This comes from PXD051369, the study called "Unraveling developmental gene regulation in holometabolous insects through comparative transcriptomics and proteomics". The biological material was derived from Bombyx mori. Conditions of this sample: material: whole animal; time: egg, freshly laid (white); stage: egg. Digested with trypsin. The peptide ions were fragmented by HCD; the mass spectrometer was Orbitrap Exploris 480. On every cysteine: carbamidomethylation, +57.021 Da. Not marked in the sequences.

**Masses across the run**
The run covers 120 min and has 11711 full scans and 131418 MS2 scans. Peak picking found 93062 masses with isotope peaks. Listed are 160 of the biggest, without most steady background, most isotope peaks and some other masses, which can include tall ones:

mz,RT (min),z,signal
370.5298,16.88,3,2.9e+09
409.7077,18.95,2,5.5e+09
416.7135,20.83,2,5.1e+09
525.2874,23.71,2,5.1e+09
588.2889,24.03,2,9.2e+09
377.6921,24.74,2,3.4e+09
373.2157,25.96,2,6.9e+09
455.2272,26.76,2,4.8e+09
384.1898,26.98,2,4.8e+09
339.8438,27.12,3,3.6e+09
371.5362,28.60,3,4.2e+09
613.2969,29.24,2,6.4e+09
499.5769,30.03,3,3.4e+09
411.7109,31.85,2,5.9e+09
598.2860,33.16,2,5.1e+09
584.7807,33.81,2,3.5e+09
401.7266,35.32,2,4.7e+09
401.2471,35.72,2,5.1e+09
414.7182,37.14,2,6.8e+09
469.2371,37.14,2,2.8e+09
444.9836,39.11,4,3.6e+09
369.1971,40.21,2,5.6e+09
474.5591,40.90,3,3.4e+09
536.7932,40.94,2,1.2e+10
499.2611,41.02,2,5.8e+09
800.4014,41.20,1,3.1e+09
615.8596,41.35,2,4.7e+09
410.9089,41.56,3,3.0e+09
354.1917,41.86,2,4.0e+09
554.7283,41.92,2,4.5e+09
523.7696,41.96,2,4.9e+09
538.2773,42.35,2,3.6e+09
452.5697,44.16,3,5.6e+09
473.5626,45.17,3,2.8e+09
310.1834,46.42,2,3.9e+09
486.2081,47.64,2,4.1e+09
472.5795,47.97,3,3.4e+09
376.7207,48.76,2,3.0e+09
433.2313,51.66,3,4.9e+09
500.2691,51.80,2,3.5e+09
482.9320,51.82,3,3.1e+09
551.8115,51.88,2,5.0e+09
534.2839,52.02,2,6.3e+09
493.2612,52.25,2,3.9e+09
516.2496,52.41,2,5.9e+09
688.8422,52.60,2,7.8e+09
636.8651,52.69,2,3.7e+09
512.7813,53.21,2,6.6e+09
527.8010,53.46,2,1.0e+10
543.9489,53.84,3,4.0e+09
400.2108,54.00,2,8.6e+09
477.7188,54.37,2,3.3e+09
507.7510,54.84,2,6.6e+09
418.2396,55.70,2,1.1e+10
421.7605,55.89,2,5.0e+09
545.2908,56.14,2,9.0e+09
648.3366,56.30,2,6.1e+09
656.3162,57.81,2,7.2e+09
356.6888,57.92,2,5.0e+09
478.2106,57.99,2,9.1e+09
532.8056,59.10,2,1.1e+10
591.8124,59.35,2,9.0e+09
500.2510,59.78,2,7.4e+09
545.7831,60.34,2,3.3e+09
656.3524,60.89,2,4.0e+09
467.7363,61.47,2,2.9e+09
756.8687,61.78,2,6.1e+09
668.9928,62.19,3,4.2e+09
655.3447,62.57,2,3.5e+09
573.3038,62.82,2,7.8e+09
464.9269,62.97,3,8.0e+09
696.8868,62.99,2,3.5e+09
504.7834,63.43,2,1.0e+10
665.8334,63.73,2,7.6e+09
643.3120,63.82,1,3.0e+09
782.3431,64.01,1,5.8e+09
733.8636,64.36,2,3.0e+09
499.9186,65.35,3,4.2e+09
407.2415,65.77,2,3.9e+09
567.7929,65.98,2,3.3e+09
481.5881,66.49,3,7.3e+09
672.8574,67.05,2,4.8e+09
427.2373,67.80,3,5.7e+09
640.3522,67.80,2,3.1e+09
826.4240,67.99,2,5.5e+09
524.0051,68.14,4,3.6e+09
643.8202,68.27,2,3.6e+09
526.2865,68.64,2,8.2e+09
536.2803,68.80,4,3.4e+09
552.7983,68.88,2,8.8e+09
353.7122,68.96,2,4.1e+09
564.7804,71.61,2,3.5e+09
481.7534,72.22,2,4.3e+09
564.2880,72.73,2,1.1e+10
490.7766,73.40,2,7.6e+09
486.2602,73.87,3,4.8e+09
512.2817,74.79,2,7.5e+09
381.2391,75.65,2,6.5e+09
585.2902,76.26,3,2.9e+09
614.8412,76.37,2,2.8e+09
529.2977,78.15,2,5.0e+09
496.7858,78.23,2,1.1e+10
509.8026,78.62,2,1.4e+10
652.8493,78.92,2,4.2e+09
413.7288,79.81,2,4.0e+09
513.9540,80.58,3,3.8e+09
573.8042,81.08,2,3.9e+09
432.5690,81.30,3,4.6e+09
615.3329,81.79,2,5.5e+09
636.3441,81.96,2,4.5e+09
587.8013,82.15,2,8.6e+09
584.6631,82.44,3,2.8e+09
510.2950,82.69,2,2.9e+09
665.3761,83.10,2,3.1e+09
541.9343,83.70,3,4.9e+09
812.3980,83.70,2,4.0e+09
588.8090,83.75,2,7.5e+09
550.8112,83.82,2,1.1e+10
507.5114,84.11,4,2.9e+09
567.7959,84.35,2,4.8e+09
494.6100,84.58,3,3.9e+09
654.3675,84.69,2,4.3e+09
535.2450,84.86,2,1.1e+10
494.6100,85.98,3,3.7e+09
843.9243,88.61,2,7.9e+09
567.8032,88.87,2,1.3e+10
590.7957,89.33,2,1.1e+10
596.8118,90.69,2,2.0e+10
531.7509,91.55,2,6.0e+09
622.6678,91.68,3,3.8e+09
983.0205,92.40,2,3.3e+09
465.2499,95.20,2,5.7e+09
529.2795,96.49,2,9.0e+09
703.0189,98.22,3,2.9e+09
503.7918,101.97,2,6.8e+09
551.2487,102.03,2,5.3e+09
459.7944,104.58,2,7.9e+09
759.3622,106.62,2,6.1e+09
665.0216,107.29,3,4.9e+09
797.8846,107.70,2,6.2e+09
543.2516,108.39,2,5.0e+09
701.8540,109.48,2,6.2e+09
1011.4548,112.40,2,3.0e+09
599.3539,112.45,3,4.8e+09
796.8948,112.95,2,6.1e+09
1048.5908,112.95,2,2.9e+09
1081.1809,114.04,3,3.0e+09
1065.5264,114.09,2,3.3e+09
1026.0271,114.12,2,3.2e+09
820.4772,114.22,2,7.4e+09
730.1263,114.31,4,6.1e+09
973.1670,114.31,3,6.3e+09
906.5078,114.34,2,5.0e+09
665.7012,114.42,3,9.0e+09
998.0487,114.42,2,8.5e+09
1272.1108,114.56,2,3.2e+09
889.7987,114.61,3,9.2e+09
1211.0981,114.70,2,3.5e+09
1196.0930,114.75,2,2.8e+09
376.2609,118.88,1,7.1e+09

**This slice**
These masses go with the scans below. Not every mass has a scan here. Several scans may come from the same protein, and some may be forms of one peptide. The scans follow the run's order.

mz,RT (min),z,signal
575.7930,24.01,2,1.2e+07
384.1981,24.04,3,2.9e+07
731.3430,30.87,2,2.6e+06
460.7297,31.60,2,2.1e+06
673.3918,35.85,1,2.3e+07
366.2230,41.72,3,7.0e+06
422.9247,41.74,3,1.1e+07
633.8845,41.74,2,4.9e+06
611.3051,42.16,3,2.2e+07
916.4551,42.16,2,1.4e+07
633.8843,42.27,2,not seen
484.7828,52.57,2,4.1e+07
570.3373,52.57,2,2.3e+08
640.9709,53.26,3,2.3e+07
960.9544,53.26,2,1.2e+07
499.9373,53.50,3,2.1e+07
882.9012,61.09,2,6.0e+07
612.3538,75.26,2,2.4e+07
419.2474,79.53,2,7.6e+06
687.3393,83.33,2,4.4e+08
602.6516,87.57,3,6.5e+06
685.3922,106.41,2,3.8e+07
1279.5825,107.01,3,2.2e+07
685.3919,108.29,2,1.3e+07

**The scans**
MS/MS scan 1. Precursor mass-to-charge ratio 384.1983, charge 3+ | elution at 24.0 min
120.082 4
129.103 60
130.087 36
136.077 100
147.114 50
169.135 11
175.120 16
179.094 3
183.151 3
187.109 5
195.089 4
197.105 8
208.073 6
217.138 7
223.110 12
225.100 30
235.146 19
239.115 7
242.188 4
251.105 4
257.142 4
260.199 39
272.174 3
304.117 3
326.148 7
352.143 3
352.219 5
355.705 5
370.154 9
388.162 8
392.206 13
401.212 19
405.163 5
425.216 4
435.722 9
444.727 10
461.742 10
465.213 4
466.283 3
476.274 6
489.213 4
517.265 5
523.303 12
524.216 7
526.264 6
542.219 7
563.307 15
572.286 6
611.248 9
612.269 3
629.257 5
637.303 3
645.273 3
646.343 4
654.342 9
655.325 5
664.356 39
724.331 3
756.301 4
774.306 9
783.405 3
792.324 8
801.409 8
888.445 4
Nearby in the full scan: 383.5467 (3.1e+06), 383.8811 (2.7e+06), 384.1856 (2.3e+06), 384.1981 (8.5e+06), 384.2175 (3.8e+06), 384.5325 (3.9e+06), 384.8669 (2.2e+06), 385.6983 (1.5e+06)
Best hit: VYSHTSSELK
Posterior probability: 0.75
Assigned peaks: 129.103 y(1)-H2O, 130.087 y(1)-NH3, 136.077 Imm-Y, 147.114 y(1), 197.105 int SH-CO, 223.110 int YS-CO, 225.100 int SH, 235.146 a(2), 239.115 int HT, 242.188 y(2)-H2O, 251.105 int YS, 260.199 y(2), 304.117 int SSE, 326.148 int SHT, 370.154 int YSH-H2O, 388.162 int YSH, 392.206 y(7)-H2O++, 401.212 y(7)++, 405.163 int TSSE, 435.722 y(8)-H2O++, 444.727 y(8)++, 476.274 y(4), 489.213 int YSHT, 526.264 y(9)++, 563.307 y(5), 646.343 y(6)-H2O, 664.356 y(6), 783.405 y(7)-H2O, 801.409 y(7), 888.445 y(8)

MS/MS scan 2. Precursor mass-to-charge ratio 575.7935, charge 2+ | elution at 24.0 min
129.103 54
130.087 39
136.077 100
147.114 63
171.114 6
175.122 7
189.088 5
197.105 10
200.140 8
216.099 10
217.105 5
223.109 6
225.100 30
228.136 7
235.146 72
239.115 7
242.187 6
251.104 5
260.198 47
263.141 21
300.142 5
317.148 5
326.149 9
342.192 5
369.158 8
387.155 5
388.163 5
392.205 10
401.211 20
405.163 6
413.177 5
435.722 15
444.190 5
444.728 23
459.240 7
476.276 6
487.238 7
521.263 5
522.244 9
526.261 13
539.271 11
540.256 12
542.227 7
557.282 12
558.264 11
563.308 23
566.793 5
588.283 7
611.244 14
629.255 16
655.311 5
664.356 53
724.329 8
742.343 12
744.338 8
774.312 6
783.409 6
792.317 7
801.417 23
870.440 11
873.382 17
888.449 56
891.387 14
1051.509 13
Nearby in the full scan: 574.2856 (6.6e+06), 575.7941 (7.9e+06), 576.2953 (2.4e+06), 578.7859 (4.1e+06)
Best hit: VYSHTSSELK
Posterior probability: 0.75
Assigned peaks: 129.103 y(1)-H2O, 130.087 y(1)-NH3, 136.077 Imm-Y, 147.114 y(1), 189.088 int TS, 197.105 int SH-CO, 223.109 int YS-CO, 225.100 int SH, 235.146 a(2), 239.115 int HT, 242.187 y(2)-H2O, 251.104 int YS, 260.198 y(2), 263.141 b(2), 326.149 int SHT, 388.163 int YSH, 392.205 y(7)-H2O++, 401.211 y(7)++, 405.163 int TSSE, 413.177 int SHTS, 435.722 y(8)-H2O++, 444.728 y(8)++, 459.240 a(4), 476.276 y(4), 487.238 b(4), 526.261 y(9)++, 563.308 y(5), 566.793 precursor-H2O++, 588.283 b(5), 664.356 y(6), 744.338 b(7)-H2O, 783.409 y(7)-H2O, 801.417 y(7), 870.440 y(8)-H2O, 873.382 b(8)-H2O, 888.449 y(8), 891.387 b(8), 1051.509 y(9)

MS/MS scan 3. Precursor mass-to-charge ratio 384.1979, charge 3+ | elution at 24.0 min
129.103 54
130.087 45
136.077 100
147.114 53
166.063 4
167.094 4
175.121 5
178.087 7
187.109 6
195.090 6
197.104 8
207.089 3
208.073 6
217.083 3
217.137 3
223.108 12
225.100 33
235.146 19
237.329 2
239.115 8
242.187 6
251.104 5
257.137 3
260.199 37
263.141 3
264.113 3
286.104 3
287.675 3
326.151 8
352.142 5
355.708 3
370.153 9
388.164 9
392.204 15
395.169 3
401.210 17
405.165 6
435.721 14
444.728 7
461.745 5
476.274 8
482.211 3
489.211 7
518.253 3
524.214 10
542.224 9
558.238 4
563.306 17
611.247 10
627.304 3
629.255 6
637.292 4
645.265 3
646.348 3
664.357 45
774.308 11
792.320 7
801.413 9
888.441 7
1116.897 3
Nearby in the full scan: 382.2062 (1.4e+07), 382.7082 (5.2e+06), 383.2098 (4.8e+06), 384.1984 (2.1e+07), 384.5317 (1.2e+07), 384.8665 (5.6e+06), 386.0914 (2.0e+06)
Best hit: VYSHTSSELK
Posterior probability: 0.75
Assigned peaks: 129.103 y(1)-H2O, 130.087 y(1)-NH3, 136.077 Imm-Y, 147.114 y(1), 197.104 int SH-CO, 207.089 int SH-H2O, 217.083 int SE, 223.108 int YS-CO, 225.100 int SH, 235.146 a(2), 239.115 int HT, 242.187 y(2)-H2O, 251.104 int YS, 260.199 y(2), 263.141 b(2), 370.153 int YSH-H2O, 388.164 int YSH, 392.204 y(7)-H2O++, 401.210 y(7)++, 405.165 int TSSE, 435.721 y(8)-H2O++, 444.728 y(8)++, 476.274 y(4), 489.211 int YSHT, 563.306 y(5), 646.348 y(6)-H2O, 664.357 y(6), 801.413 y(7), 888.441 y(8)

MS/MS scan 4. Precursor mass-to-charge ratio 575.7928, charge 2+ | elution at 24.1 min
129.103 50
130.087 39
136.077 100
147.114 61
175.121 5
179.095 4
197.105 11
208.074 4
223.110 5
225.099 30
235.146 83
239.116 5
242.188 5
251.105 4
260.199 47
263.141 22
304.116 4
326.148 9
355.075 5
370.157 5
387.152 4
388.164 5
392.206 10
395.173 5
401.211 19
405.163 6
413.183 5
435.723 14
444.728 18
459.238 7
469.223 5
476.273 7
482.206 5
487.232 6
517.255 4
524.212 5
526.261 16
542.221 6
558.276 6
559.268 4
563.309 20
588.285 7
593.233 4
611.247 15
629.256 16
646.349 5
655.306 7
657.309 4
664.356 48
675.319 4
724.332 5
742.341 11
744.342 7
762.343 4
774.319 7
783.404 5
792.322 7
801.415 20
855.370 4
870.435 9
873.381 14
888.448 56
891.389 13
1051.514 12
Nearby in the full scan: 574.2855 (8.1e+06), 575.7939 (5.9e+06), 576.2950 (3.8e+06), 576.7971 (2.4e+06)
Best hit: VYSHTSSELK
Posterior probability: 0.75
Assigned peaks: 129.103 y(1)-H2O, 130.087 y(1)-NH3, 136.077 Imm-Y, 147.114 y(1), 197.105 int SH-CO, 223.110 int YS-CO, 225.099 int SH, 235.146 a(2), 239.116 int HT, 242.188 y(2)-H2O, 251.105 int YS, 260.199 y(2), 263.141 b(2), 304.116 int SSE, 326.148 int SHT, 370.157 int YSH-H2O, 388.164 int YSH, 392.206 y(7)-H2O++, 401.211 y(7)++, 405.163 int TSSE, 413.183 int SHTS, 435.723 y(8)-H2O++, 444.728 y(8)++, 459.238 a(4), 469.223 b(4)-H2O, 476.273 y(4), 487.232 b(4), 517.255 y(9)-H2O++, 526.261 y(9)++, 563.309 y(5), 588.285 b(5), 646.349 y(6)-H2O, 657.309 b(6)-H2O, 664.356 y(6), 675.319 b(6), 744.342 b(7)-H2O, 762.343 b(7), 783.404 y(7)-H2O, 801.415 y(7), 870.435 y(8)-H2O, 873.381 b(8)-H2O, 888.448 y(8), 891.389 b(8), 1051.514 y(9)

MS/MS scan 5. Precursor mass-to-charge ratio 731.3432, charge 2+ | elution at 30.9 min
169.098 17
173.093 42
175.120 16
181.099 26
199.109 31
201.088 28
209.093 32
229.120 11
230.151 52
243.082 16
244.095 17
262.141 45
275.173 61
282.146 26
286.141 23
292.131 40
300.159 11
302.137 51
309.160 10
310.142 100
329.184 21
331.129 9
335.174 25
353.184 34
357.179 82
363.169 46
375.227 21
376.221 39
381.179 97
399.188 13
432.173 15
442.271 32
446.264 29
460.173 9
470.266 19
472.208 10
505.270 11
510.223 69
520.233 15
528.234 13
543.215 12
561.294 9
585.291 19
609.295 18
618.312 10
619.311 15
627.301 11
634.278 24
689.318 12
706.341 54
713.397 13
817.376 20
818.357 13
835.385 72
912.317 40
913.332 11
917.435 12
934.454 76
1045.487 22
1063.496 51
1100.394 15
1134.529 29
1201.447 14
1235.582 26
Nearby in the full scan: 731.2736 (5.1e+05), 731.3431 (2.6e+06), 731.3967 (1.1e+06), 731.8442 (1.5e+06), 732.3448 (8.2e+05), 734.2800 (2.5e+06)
Best hit: EPTAEVESNETKQ
Posterior probability: 0.99
Protein: Heat shock protein hsp20.1 (Hsp20.1, Q5R1P6)
Assigned peaks: 173.093 int TA, 199.109 a(2), 201.088 int AE, 209.093 b(2)-H2O, 229.120 int EV, 230.151 int TK, 244.095 int NE, 275.173 y(2), 300.159 a(3), 302.137 int TAE, 310.142 b(3)-H2O, 331.129 int ESN, 376.221 y(3), 381.179 b(4)-H2O, 399.188 b(4), 432.173 int SNET, 460.173 int ESNE, 510.223 b(5)-H2O, 528.234 b(5), 609.295 b(6)-H2O, 619.311 y(5), 627.301 b(6), 689.318 y(6)-NH3, 706.341 y(6), 817.376 y(7)-H2O, 818.357 y(7)-NH3, 835.385 y(7), 917.435 y(8)-NH3, 934.454 y(8), 1045.487 y(9)-H2O, 1063.496 y(9), 1134.529 y(10), 1235.582 y(11)

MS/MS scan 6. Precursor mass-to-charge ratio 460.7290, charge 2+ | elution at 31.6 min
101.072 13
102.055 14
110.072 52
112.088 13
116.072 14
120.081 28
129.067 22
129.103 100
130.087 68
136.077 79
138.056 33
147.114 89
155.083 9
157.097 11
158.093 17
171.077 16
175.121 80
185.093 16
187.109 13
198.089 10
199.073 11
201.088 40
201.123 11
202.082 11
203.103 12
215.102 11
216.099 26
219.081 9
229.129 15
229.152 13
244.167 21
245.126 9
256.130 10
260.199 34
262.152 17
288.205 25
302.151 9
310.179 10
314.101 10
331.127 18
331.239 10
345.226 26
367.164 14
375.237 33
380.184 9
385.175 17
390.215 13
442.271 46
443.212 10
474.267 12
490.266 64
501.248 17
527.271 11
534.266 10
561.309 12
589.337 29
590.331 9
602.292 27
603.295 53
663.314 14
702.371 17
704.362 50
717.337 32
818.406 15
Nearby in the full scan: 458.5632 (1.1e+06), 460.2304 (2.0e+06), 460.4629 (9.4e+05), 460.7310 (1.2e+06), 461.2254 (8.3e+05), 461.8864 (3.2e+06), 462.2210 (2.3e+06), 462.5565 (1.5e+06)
Best hit: TNDVDISR picked at isotope +1
Posterior probability: 0.90
Protein: Homocysteine S-methyltransferase (692944, Q2F5Q8)
Assigned peaks: 112.088 Imm-R-NH3, 158.093 y(1)-NH3, 175.121 y(1), 198.089 b(2)-H2O, 199.073 b(2)-NH3, 216.099 b(2), 245.126 y(2)-NH3, 262.152 y(2), 314.101 b(3)-NH3, 331.127 b(3), 375.237 y(3), 490.266 y(4), 589.337 y(5), 704.362 y(6), 818.406 y(7)

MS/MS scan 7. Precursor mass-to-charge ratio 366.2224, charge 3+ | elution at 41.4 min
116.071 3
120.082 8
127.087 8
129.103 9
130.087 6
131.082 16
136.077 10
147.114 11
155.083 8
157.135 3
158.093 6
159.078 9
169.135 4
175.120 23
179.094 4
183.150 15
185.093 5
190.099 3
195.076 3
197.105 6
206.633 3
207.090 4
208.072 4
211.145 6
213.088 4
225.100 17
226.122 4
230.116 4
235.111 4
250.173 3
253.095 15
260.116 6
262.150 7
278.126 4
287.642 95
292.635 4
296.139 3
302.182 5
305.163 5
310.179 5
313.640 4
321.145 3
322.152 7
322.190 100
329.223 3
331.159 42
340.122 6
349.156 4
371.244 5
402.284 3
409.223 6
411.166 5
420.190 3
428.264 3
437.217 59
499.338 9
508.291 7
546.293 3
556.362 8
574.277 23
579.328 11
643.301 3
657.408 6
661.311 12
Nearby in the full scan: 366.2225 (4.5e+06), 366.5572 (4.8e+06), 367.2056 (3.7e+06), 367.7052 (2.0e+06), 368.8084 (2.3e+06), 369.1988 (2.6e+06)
Best hit: PITQTGPVRK
Posterior probability: 0.75
Protein: Heat shock protein hsp20.1 (Hsp20.1, Q5R1P6), if the peptide is right
Assigned peaks: 129.103 y(1)-H2O, 130.087 y(1)-NH3, 147.114 y(1), 183.150 a(2), 211.145 b(2), 250.173 y(4)++, 402.284 y(3), 499.338 y(4), 556.362 y(5), 657.408 y(6)

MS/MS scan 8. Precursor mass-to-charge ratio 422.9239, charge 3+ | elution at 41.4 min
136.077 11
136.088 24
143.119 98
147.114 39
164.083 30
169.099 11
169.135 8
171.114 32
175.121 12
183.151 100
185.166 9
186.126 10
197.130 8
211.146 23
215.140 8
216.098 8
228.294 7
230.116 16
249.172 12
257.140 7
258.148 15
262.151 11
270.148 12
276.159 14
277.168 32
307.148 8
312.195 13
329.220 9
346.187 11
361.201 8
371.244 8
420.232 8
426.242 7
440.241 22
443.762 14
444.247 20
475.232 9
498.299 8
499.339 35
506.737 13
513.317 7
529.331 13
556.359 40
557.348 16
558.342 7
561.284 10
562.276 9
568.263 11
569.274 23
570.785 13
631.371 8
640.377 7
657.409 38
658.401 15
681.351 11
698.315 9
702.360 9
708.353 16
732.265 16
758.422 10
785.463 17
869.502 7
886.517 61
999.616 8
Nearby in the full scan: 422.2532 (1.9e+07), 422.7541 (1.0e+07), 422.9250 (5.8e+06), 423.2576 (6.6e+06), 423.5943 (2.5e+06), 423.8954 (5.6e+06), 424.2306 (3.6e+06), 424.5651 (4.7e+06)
Best hit: AVPITQTGPVRK
Posterior probability: 0.99
Protein: Heat shock protein hsp20.1 (Hsp20.1, Q5R1P6)
Assigned peaks: 143.119 a(2), 147.114 y(1), 171.114 b(2), 312.195 int PIT, 443.762 y(8)++, 444.247 int ITQT, 499.339 y(4), 556.359 y(5), 640.377 y(6)-NH3, 657.409 y(6), 785.463 y(7), 886.517 y(8)

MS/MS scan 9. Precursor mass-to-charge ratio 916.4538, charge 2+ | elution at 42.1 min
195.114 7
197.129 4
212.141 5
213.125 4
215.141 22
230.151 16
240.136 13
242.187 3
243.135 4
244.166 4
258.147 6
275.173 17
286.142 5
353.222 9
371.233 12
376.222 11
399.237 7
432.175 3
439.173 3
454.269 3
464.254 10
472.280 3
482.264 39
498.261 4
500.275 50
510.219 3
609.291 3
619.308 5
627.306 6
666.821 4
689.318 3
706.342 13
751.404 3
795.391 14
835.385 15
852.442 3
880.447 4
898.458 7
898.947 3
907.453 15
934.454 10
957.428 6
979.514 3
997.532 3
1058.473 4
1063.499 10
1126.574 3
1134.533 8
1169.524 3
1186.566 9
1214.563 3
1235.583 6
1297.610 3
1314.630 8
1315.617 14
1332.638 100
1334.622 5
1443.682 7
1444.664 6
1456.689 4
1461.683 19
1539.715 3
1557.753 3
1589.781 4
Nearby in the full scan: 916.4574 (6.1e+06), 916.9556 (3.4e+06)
Relative to scan 5, the neutral mass is about 370.22 Da heavier. Recurring here: scan 5's y(3), y(5), y(6), y(7), y(8), y(9), y(10) and y(11). Shifted by that mass: that scan's b(5) to 898.458 (b(8) here), b(6) to 997.532 (b(9) here).
Best hit: EIKEPTAEVESNETKQ
Posterior probability: 0.99
Protein: Heat shock protein hsp20.1 (Hsp20.1, Q5R1P6)
Assigned peaks: 212.141 int TK-H2O, 215.141 a(2), 230.151 int TK, 242.187 int IK, 243.135 b(2), 258.147 y(2)-NH3, 275.173 y(2), 353.222 b(3)-H2O, 371.233 b(3), 376.222 y(3), 432.175 int SNET, 472.280 a(4), 482.264 b(4)-H2O, 498.261 int PTAEV, 500.275 b(4), 609.291 y(11)-H2O++, 619.308 y(5), 627.306 int PTAEVE, 666.821 y(12)++, 689.318 y(6)-NH3, 706.342 y(6), 751.404 b(7)-H2O, 795.391 y(14)++, 835.385 y(7), 880.447 b(8)-H2O, 898.458 b(8), 907.453 precursor-H2O++, 934.454 y(8), 979.514 b(9)-H2O, 997.532 b(9), 1063.499 y(9), 1126.574 b(10), 1134.533 y(10), 1235.583 y(11), 1314.630 y(12)-H2O, 1315.617 y(12)-NH3, 1332.638 y(12), 1443.682 y(13)-H2O, 1444.664 y(13)-NH3, 1456.689 b(13), 1461.683 y(13), 1539.715 b(14)-H2O, 1557.753 b(14), 1589.781 y(14)

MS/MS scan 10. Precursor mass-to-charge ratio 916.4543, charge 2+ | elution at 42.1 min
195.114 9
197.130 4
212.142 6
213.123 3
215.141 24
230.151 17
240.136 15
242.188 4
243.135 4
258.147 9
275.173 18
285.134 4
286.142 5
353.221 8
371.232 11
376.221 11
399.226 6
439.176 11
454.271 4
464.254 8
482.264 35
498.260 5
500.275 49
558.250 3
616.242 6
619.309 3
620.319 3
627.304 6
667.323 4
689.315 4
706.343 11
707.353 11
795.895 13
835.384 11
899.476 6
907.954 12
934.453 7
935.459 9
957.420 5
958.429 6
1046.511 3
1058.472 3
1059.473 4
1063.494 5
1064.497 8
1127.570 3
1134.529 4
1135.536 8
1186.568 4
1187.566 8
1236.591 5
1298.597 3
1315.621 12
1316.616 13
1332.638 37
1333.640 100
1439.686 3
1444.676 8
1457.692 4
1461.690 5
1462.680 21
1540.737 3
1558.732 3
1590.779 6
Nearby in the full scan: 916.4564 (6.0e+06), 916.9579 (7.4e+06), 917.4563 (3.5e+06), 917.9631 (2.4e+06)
The same precursor as scan 9 and at about the same time. The peaks in common include that scan's y(5), y(6), y(7), y(8), y(9), y(10), y(12) and y(13).
Best hit: EIKEPTAEVESNETKQ
Posterior probability: 0.99
Protein: Heat shock protein hsp20.1 (Hsp20.1, Q5R1P6)
Assigned peaks: 212.142 int TK-H2O, 215.141 a(2), 230.151 int TK, 242.188 int IK, 243.135 b(2), 258.147 y(2)-NH3, 275.173 y(2), 353.221 b(3)-H2O, 371.232 b(3), 376.221 y(3), 482.264 b(4)-H2O, 498.260 int PTAEV, 500.275 b(4), 619.309 y(5), 627.304 int PTAEVE, 689.315 y(6)-NH3, 706.343 y(6), 835.384 y(7), 934.453 y(8), 1063.494 y(9), 1134.529 y(10), 1315.621 y(12)-NH3, 1316.616 y(12)-NH3 isotope, 1332.638 y(12), 1461.690 y(13)

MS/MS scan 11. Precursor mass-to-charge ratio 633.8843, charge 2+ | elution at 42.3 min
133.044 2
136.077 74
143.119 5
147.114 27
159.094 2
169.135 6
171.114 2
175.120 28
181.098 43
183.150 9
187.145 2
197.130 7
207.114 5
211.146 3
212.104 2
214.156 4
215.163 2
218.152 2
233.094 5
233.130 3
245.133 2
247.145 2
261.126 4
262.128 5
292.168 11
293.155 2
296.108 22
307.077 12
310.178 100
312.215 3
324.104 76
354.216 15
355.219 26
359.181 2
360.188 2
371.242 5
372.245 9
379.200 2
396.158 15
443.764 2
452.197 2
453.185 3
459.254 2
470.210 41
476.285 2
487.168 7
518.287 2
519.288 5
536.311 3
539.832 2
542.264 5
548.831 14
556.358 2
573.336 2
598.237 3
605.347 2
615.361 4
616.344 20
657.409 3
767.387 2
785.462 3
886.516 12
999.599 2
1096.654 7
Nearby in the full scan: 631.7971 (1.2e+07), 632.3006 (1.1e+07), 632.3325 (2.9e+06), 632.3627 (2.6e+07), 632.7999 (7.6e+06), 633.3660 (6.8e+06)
Same neutral mass as scan 8, in a different charge state. The peaks in common include scan 8's b(2), y(1), y(5), y(6), y(7), y(8) and y(8)++.
Best hit: AVPITQTGPVRK
Posterior probability: 0.90
Protein: Heat shock protein hsp20.1 (Hsp20.1, Q5R1P6)
Assigned peaks: 143.119 a(2), 147.114 y(1), 171.114 b(2), 443.764 y(8)++, 548.831 y(10)++, 556.358 y(5), 657.409 y(6), 785.462 y(7), 886.516 y(8), 999.599 y(9), 1096.654 y(10)

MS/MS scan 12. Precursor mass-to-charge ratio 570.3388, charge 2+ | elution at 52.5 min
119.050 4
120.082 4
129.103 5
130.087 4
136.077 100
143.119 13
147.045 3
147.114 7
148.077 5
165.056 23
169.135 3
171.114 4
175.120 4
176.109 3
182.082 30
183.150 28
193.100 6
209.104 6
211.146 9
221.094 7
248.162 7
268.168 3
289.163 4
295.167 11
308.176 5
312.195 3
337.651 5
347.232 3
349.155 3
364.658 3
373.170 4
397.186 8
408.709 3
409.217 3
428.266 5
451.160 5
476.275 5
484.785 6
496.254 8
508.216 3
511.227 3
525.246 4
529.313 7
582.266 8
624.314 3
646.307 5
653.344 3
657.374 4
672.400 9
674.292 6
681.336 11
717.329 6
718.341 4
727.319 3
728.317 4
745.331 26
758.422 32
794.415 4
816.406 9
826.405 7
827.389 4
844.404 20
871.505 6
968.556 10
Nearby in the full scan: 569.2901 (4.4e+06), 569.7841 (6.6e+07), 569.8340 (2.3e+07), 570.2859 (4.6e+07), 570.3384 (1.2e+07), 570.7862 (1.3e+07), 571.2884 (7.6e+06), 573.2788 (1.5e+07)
Best hit: AVPITQTGPVR picked at isotope +1
Posterior probability: 0.99
Protein: Heat shock protein hsp20.1 (Hsp20.1, Q5R1P6)
Assigned peaks: 143.119 a(2), 171.114 b(2), 175.120 y(1), 268.168 b(3), 428.266 y(4), 476.275 y(9)-NH3++, 484.785 y(9)++, 529.313 y(5), 657.374 y(6), 758.422 y(7), 871.505 y(8), 968.556 y(9)

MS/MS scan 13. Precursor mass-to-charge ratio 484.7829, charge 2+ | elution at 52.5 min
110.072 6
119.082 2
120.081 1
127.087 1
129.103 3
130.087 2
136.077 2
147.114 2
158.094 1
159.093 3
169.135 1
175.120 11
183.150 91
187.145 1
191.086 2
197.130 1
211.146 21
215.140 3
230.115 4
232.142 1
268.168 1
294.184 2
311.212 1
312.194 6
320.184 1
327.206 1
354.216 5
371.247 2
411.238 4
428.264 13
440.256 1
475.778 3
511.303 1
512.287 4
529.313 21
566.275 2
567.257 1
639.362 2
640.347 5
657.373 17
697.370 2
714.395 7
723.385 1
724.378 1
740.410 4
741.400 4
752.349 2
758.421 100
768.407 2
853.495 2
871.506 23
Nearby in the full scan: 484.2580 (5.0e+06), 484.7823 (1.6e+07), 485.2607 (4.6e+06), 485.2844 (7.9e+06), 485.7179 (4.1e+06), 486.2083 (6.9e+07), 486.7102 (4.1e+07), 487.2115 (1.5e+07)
Best hit: PITQTGPVR
Posterior probability: 0.99
Protein: Heat shock protein hsp20.1 (Hsp20.1, Q5R1P6)
Assigned peaks: 158.094 y(1)-NH3, 169.135 int PV-CO, 175.120 y(1), 183.150 a(2), 187.145 int IT-CO, 197.130 int PV, 211.146 b(2), 215.140 int IT, 230.115 int TQ, 294.184 b(3)-H2O, 312.194 b(3), 320.184 y(6)-H2O++, 354.216 y(3)-NH3, 371.247 y(3), 411.238 y(4)-NH3, 428.264 y(4), 440.256 b(4), 475.778 precursor-H2O++, 511.303 y(5)-H2O, 512.287 y(5)-NH3, 529.313 y(5), 639.362 y(6)-H2O, 640.347 y(6)-NH3, 657.373 y(6), 740.410 y(7)-H2O, 741.400 y(7)-NH3, 758.421 y(7), 853.495 y(8)-H2O, 871.506 y(8)

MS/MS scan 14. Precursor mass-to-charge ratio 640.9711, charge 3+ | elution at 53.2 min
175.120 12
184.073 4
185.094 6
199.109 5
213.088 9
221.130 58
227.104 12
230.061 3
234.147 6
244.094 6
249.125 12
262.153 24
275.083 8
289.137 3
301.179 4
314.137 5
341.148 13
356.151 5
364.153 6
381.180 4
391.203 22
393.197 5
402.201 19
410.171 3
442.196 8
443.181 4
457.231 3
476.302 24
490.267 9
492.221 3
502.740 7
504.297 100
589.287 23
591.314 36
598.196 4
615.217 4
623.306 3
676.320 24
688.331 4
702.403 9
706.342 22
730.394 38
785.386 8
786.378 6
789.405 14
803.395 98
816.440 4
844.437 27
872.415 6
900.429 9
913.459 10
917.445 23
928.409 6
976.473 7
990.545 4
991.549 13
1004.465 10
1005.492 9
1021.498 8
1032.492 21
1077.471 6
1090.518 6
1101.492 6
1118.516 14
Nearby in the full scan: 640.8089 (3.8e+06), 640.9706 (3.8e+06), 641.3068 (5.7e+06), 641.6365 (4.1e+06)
Best hit: RYALPENCNPDTVESR
Posterior probability: 0.99
Protein: Heat shock protein hsp20.1 (Hsp20.1, Q5R1P6)
Assigned peaks: 175.120 y(1), 185.094 int PD-CO, 199.109 int PE-CO, 213.088 int PD, 227.104 int PE, 244.094 int EN, 262.153 y(2), 275.083 int NC, 301.179 b(5)++, 314.137 int PDT, 341.148 int PEN, 393.197 y(7)-H2O++, 402.201 y(7)++, 476.302 a(4), 490.267 y(4), 502.740 b(8)++, 504.297 b(4), 591.314 y(5), 688.331 y(6)-H2O, 702.403 a(6), 706.342 y(6), 730.394 b(6), 785.386 y(7)-H2O, 803.395 y(7), 816.440 a(7), 844.437 b(7), 917.445 y(8), 976.473 a(8), 1004.465 b(8), 1077.471 y(9), 1090.518 a(9), 1101.492 b(9)-NH3, 1118.516 b(9)
Probably mixed in: TFDQLSPEESK (2+, m/z 640.81): 234.147 y(2), 249.125 b(2), 364.153 b(3), 589.287 y(5), 676.320 y(6), 789.405 y(7), 1032.492 y(9)

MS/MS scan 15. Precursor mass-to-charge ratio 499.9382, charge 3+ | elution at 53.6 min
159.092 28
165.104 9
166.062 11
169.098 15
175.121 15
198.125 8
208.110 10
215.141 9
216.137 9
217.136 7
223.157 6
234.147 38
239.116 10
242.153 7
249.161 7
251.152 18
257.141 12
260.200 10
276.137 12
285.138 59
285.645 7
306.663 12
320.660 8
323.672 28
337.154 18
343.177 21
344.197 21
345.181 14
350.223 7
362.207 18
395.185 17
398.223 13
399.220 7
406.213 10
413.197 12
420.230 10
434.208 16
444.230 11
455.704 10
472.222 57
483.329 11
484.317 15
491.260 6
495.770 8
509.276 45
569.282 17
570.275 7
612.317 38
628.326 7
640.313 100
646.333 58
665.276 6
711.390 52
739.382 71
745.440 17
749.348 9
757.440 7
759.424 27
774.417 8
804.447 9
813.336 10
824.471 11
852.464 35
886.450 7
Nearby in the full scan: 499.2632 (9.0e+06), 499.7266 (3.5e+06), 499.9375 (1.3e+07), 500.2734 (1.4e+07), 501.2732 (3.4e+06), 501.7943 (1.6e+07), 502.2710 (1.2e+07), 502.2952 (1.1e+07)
Best hit: no confident match

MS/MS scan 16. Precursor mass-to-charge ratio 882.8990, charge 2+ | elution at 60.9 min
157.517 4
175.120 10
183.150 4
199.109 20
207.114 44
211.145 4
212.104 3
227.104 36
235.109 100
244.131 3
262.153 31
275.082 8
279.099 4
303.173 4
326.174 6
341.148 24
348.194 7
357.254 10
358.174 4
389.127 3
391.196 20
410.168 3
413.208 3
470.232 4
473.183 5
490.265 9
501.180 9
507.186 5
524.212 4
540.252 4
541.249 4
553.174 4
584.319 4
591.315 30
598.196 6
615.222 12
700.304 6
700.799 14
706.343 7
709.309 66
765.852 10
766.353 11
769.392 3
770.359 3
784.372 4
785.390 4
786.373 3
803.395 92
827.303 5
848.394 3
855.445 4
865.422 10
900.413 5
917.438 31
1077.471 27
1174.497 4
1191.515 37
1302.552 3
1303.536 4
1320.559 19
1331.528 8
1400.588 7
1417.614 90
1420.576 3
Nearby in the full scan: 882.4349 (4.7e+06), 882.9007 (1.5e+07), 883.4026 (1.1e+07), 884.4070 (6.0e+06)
Against scan 14, the neutral mass is about 156.11 Da lighter. The peaks in common include that scan's y(1), y(2), y(4), y(5), y(6), y(7), y(8) and y(9). Moved by the same mass: scan 14's b(4) to 348.194 (b(3) here).
Best hit: YALPENCNPDTVESR
Posterior probability: 0.99
Protein: Heat shock protein hsp20.1 (Hsp20.1, Q5R1P6)
Assigned peaks: 175.120 y(1), 183.150 int LP-CO, 199.109 int PE-CO, 207.114 a(2), 211.145 int LP, 212.104 int NP, 227.104 int PE, 235.109 b(2), 262.153 y(2), 275.082 int NC, 341.148 int PEN, 348.194 b(3), 389.127 int NCN, 391.196 y(3), 413.208 int PDTV, 490.265 y(4), 501.180 int PENC, 591.315 y(5), 615.222 int PENCN, 700.304 y(12)-H2O++, 700.799 y(12)-NH3++, 706.343 y(6), 709.309 y(12)++, 765.852 y(13)++, 766.353 y(13)++ isotope, 785.390 y(7)-H2O, 786.373 y(7)-NH3, 803.395 y(7), 900.413 y(8)-NH3, 917.438 y(8), 1077.471 y(9), 1174.497 b(10), 1191.515 y(10), 1302.552 y(11)-H2O, 1303.536 y(11)-NH3, 1320.559 y(11), 1400.588 y(12)-NH3, 1417.614 y(12)

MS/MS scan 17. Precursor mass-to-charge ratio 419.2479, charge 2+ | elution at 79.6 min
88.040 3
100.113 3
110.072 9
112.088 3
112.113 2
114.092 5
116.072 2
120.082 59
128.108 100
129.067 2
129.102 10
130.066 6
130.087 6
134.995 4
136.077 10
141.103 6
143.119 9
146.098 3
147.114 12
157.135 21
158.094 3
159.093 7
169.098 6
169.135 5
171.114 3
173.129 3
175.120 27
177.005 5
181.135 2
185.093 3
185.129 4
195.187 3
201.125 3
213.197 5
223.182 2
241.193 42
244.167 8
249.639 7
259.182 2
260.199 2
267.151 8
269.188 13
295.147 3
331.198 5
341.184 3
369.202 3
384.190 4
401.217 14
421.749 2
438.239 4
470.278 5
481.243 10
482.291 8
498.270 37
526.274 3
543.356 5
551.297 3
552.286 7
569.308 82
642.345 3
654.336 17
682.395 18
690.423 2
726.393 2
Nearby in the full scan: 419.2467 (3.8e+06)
Best hit: FFIVSPK
Posterior probability: 0.98
Protein: RING-type domain-containing protein (101737708, A0A8R1WH28)
Assigned peaks: 120.082 Imm-F, 129.102 y(1)-H2O, 130.087 y(1)-NH3, 147.114 y(1), 244.167 y(2), 267.151 a(2), 295.147 b(2), 331.198 y(3), 543.356 y(5), 690.423 y(6)

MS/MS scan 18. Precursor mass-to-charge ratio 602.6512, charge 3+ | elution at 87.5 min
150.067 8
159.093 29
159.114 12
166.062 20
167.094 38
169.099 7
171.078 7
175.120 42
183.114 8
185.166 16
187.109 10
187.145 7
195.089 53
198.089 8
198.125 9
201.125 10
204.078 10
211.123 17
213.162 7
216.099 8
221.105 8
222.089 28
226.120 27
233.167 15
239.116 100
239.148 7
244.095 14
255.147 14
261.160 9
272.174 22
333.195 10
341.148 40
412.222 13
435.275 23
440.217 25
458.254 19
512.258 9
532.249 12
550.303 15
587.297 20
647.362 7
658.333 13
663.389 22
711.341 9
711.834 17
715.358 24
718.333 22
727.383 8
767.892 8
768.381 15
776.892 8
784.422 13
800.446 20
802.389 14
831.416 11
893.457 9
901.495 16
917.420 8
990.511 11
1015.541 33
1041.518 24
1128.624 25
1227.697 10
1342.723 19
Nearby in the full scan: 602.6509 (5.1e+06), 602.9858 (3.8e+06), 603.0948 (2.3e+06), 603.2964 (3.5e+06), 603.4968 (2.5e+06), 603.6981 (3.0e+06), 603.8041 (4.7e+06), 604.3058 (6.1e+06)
Best hit: THPQDVINTHLDFLR
Posterior probability: 0.99
Protein: Homocysteine S-methyltransferase (692944, Q2F5Q8)
Assigned peaks: 175.120 y(1), 211.123 a(2), 221.105 b(2)-H2O, 239.116 b(2), 341.148 int PQD, 435.275 y(3), 440.217 int PQDV, 550.303 y(4), 663.389 y(5), 727.383 y(12)-NH3++, 784.422 y(13)++, 800.446 y(6), 901.495 y(7), 1015.541 y(8), 1128.624 y(9), 1227.697 y(10), 1342.723 y(11)

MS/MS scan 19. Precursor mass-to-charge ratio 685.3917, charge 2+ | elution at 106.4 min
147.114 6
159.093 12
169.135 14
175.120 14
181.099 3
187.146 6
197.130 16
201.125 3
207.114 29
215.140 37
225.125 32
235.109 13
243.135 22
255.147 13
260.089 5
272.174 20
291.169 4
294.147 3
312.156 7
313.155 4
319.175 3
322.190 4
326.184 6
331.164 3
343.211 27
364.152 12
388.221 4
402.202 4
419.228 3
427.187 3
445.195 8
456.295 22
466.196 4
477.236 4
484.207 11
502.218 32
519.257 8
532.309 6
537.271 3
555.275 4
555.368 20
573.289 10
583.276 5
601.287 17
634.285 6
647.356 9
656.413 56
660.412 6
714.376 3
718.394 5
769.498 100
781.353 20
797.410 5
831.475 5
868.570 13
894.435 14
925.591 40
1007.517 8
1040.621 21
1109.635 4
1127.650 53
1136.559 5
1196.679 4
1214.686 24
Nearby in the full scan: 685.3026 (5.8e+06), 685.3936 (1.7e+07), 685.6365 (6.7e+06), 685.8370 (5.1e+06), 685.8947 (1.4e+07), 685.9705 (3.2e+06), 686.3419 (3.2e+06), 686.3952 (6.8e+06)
Best hit: [+42.0106]-LSSDGVLTVIAPR
Posterior probability: 0.75
Protein: Heat shock protein hsp20.1 (Hsp20.1, Q5R1P6), if the peptide is right
Assigned peaks: 175.120 y(1), 201.125 int TV, 215.140 a(2), 225.125 b(2)-H2O, 243.135 b(2), 255.147 y(2)-NH3, 260.089 int SDG, 272.174 y(2), 312.156 b(3)-H2O, 326.184 y(3)-NH3, 343.211 y(3), 427.187 b(4)-H2O, 445.195 b(4), 456.295 y(4), 484.207 b(5)-H2O, 502.218 b(5), 555.368 y(5), 573.289 a(6), 583.276 b(6)-H2O, 601.287 b(6), 656.413 y(6), 714.376 b(7), 769.498 y(7), 797.410 b(8)-H2O, 868.570 y(8), 925.591 y(9), 1040.621 y(10), 1109.635 y(11)-H2O, 1127.650 y(11), 1196.679 y(12)-H2O, 1214.686 y(12)

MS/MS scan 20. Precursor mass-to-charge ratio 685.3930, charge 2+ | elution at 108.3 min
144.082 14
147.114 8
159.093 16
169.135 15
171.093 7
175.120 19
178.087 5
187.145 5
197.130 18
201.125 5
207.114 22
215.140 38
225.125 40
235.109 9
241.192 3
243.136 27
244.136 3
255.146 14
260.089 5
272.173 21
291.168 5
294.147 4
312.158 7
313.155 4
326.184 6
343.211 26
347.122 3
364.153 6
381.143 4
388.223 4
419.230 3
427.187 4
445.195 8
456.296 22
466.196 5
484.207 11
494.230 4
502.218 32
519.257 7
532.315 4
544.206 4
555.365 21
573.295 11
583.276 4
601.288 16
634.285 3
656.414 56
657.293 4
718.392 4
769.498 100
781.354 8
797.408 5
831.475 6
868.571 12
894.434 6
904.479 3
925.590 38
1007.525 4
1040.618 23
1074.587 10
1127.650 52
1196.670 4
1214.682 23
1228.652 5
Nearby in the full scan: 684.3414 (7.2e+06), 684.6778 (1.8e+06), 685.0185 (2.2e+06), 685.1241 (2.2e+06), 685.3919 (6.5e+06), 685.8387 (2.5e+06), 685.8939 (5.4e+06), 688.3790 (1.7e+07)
Best hit: [+42.0106]-LSSDGVLTVIAPR
Posterior probability: 0.85
Protein: Heat shock protein hsp20.1 (Hsp20.1, Q5R1P6)
Assigned peaks: 175.120 y(1), 201.125 int TV, 215.140 a(2), 225.125 b(2)-H2O, 243.136 b(2), 255.146 y(2)-NH3, 260.089 int SDG, 272.173 y(2), 312.158 b(3)-H2O, 326.184 y(3)-NH3, 343.211 y(3), 347.122 int SSDG, 427.187 b(4)-H2O, 445.195 b(4), 456.296 y(4), 484.207 b(5)-H2O, 502.218 b(5), 555.365 y(5), 573.295 a(6), 583.276 b(6)-H2O, 601.288 b(6), 656.414 y(6), 769.498 y(7), 797.408 b(8)-H2O, 868.571 y(8), 925.590 y(9), 1040.618 y(10), 1127.650 y(11), 1196.670 y(12)-H2O, 1214.682 y(12)

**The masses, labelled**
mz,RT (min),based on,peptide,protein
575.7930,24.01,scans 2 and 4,VYSHTSSELK (uncertain),-
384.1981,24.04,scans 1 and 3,VYSHTSSELK (uncertain),-
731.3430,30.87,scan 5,EPTAEVESNETKQ,Hsp20.1
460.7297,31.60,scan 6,TNDVDISR picked at isotope +1,Homocysteine S-methyltransferase (Q2F5Q8)
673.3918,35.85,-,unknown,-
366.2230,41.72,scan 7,PITQTGPVRK (uncertain),"Hsp20.1, if the peptide is right"
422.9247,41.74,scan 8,AVPITQTGPVRK,Hsp20.1
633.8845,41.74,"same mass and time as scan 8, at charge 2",AVPITQTGPVRK,Hsp20.1
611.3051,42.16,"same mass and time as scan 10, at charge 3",EIKEPTAEVESNETKQ,Hsp20.1
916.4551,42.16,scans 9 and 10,EIKEPTAEVESNETKQ,Hsp20.1
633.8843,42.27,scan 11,AVPITQTGPVRK,Hsp20.1
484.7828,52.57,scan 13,PITQTGPVR,Hsp20.1
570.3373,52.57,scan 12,AVPITQTGPVR picked at isotope +1,Hsp20.1
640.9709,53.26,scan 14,RYALPENCNPDTVESR,Hsp20.1
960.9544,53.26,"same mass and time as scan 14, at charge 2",RYALPENCNPDTVESR,Hsp20.1
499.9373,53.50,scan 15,unknown,-
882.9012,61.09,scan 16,YALPENCNPDTVESR,Hsp20.1
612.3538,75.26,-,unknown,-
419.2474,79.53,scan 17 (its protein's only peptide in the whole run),FFIVSPK,RING-type domain-containing protein (A0A8R1WH28) (rests on one peptide)
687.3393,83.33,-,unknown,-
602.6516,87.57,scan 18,THPQDVINTHLDFLR,Homocysteine S-methyltransferase (Q2F5Q8)
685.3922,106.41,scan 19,[+42.0106]-LSSDGVLTVIAPR (uncertain),"Hsp20.1, if the peptide is right"
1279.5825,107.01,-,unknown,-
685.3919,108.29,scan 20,[+42.0106]-LSSDGVLTVIAPR,Hsp20.1

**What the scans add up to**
- Scans 5, 8, 9, 10, 11, 12, 13, 14, 16 and 20: 8 peptides of Heat shock protein hsp20.1 (Hsp20.1, Q5R1P6). These scans cover residues 113-141 and 151-178 of its 178 residues. Scans 7 and 19 may belong here too.
- Scans 6 and 18: 2 peptides of Homocysteine S-methyltransferase (692944, Q2F5Q8). These scans cover residues 43-57 and 304-311 of its 325 residues.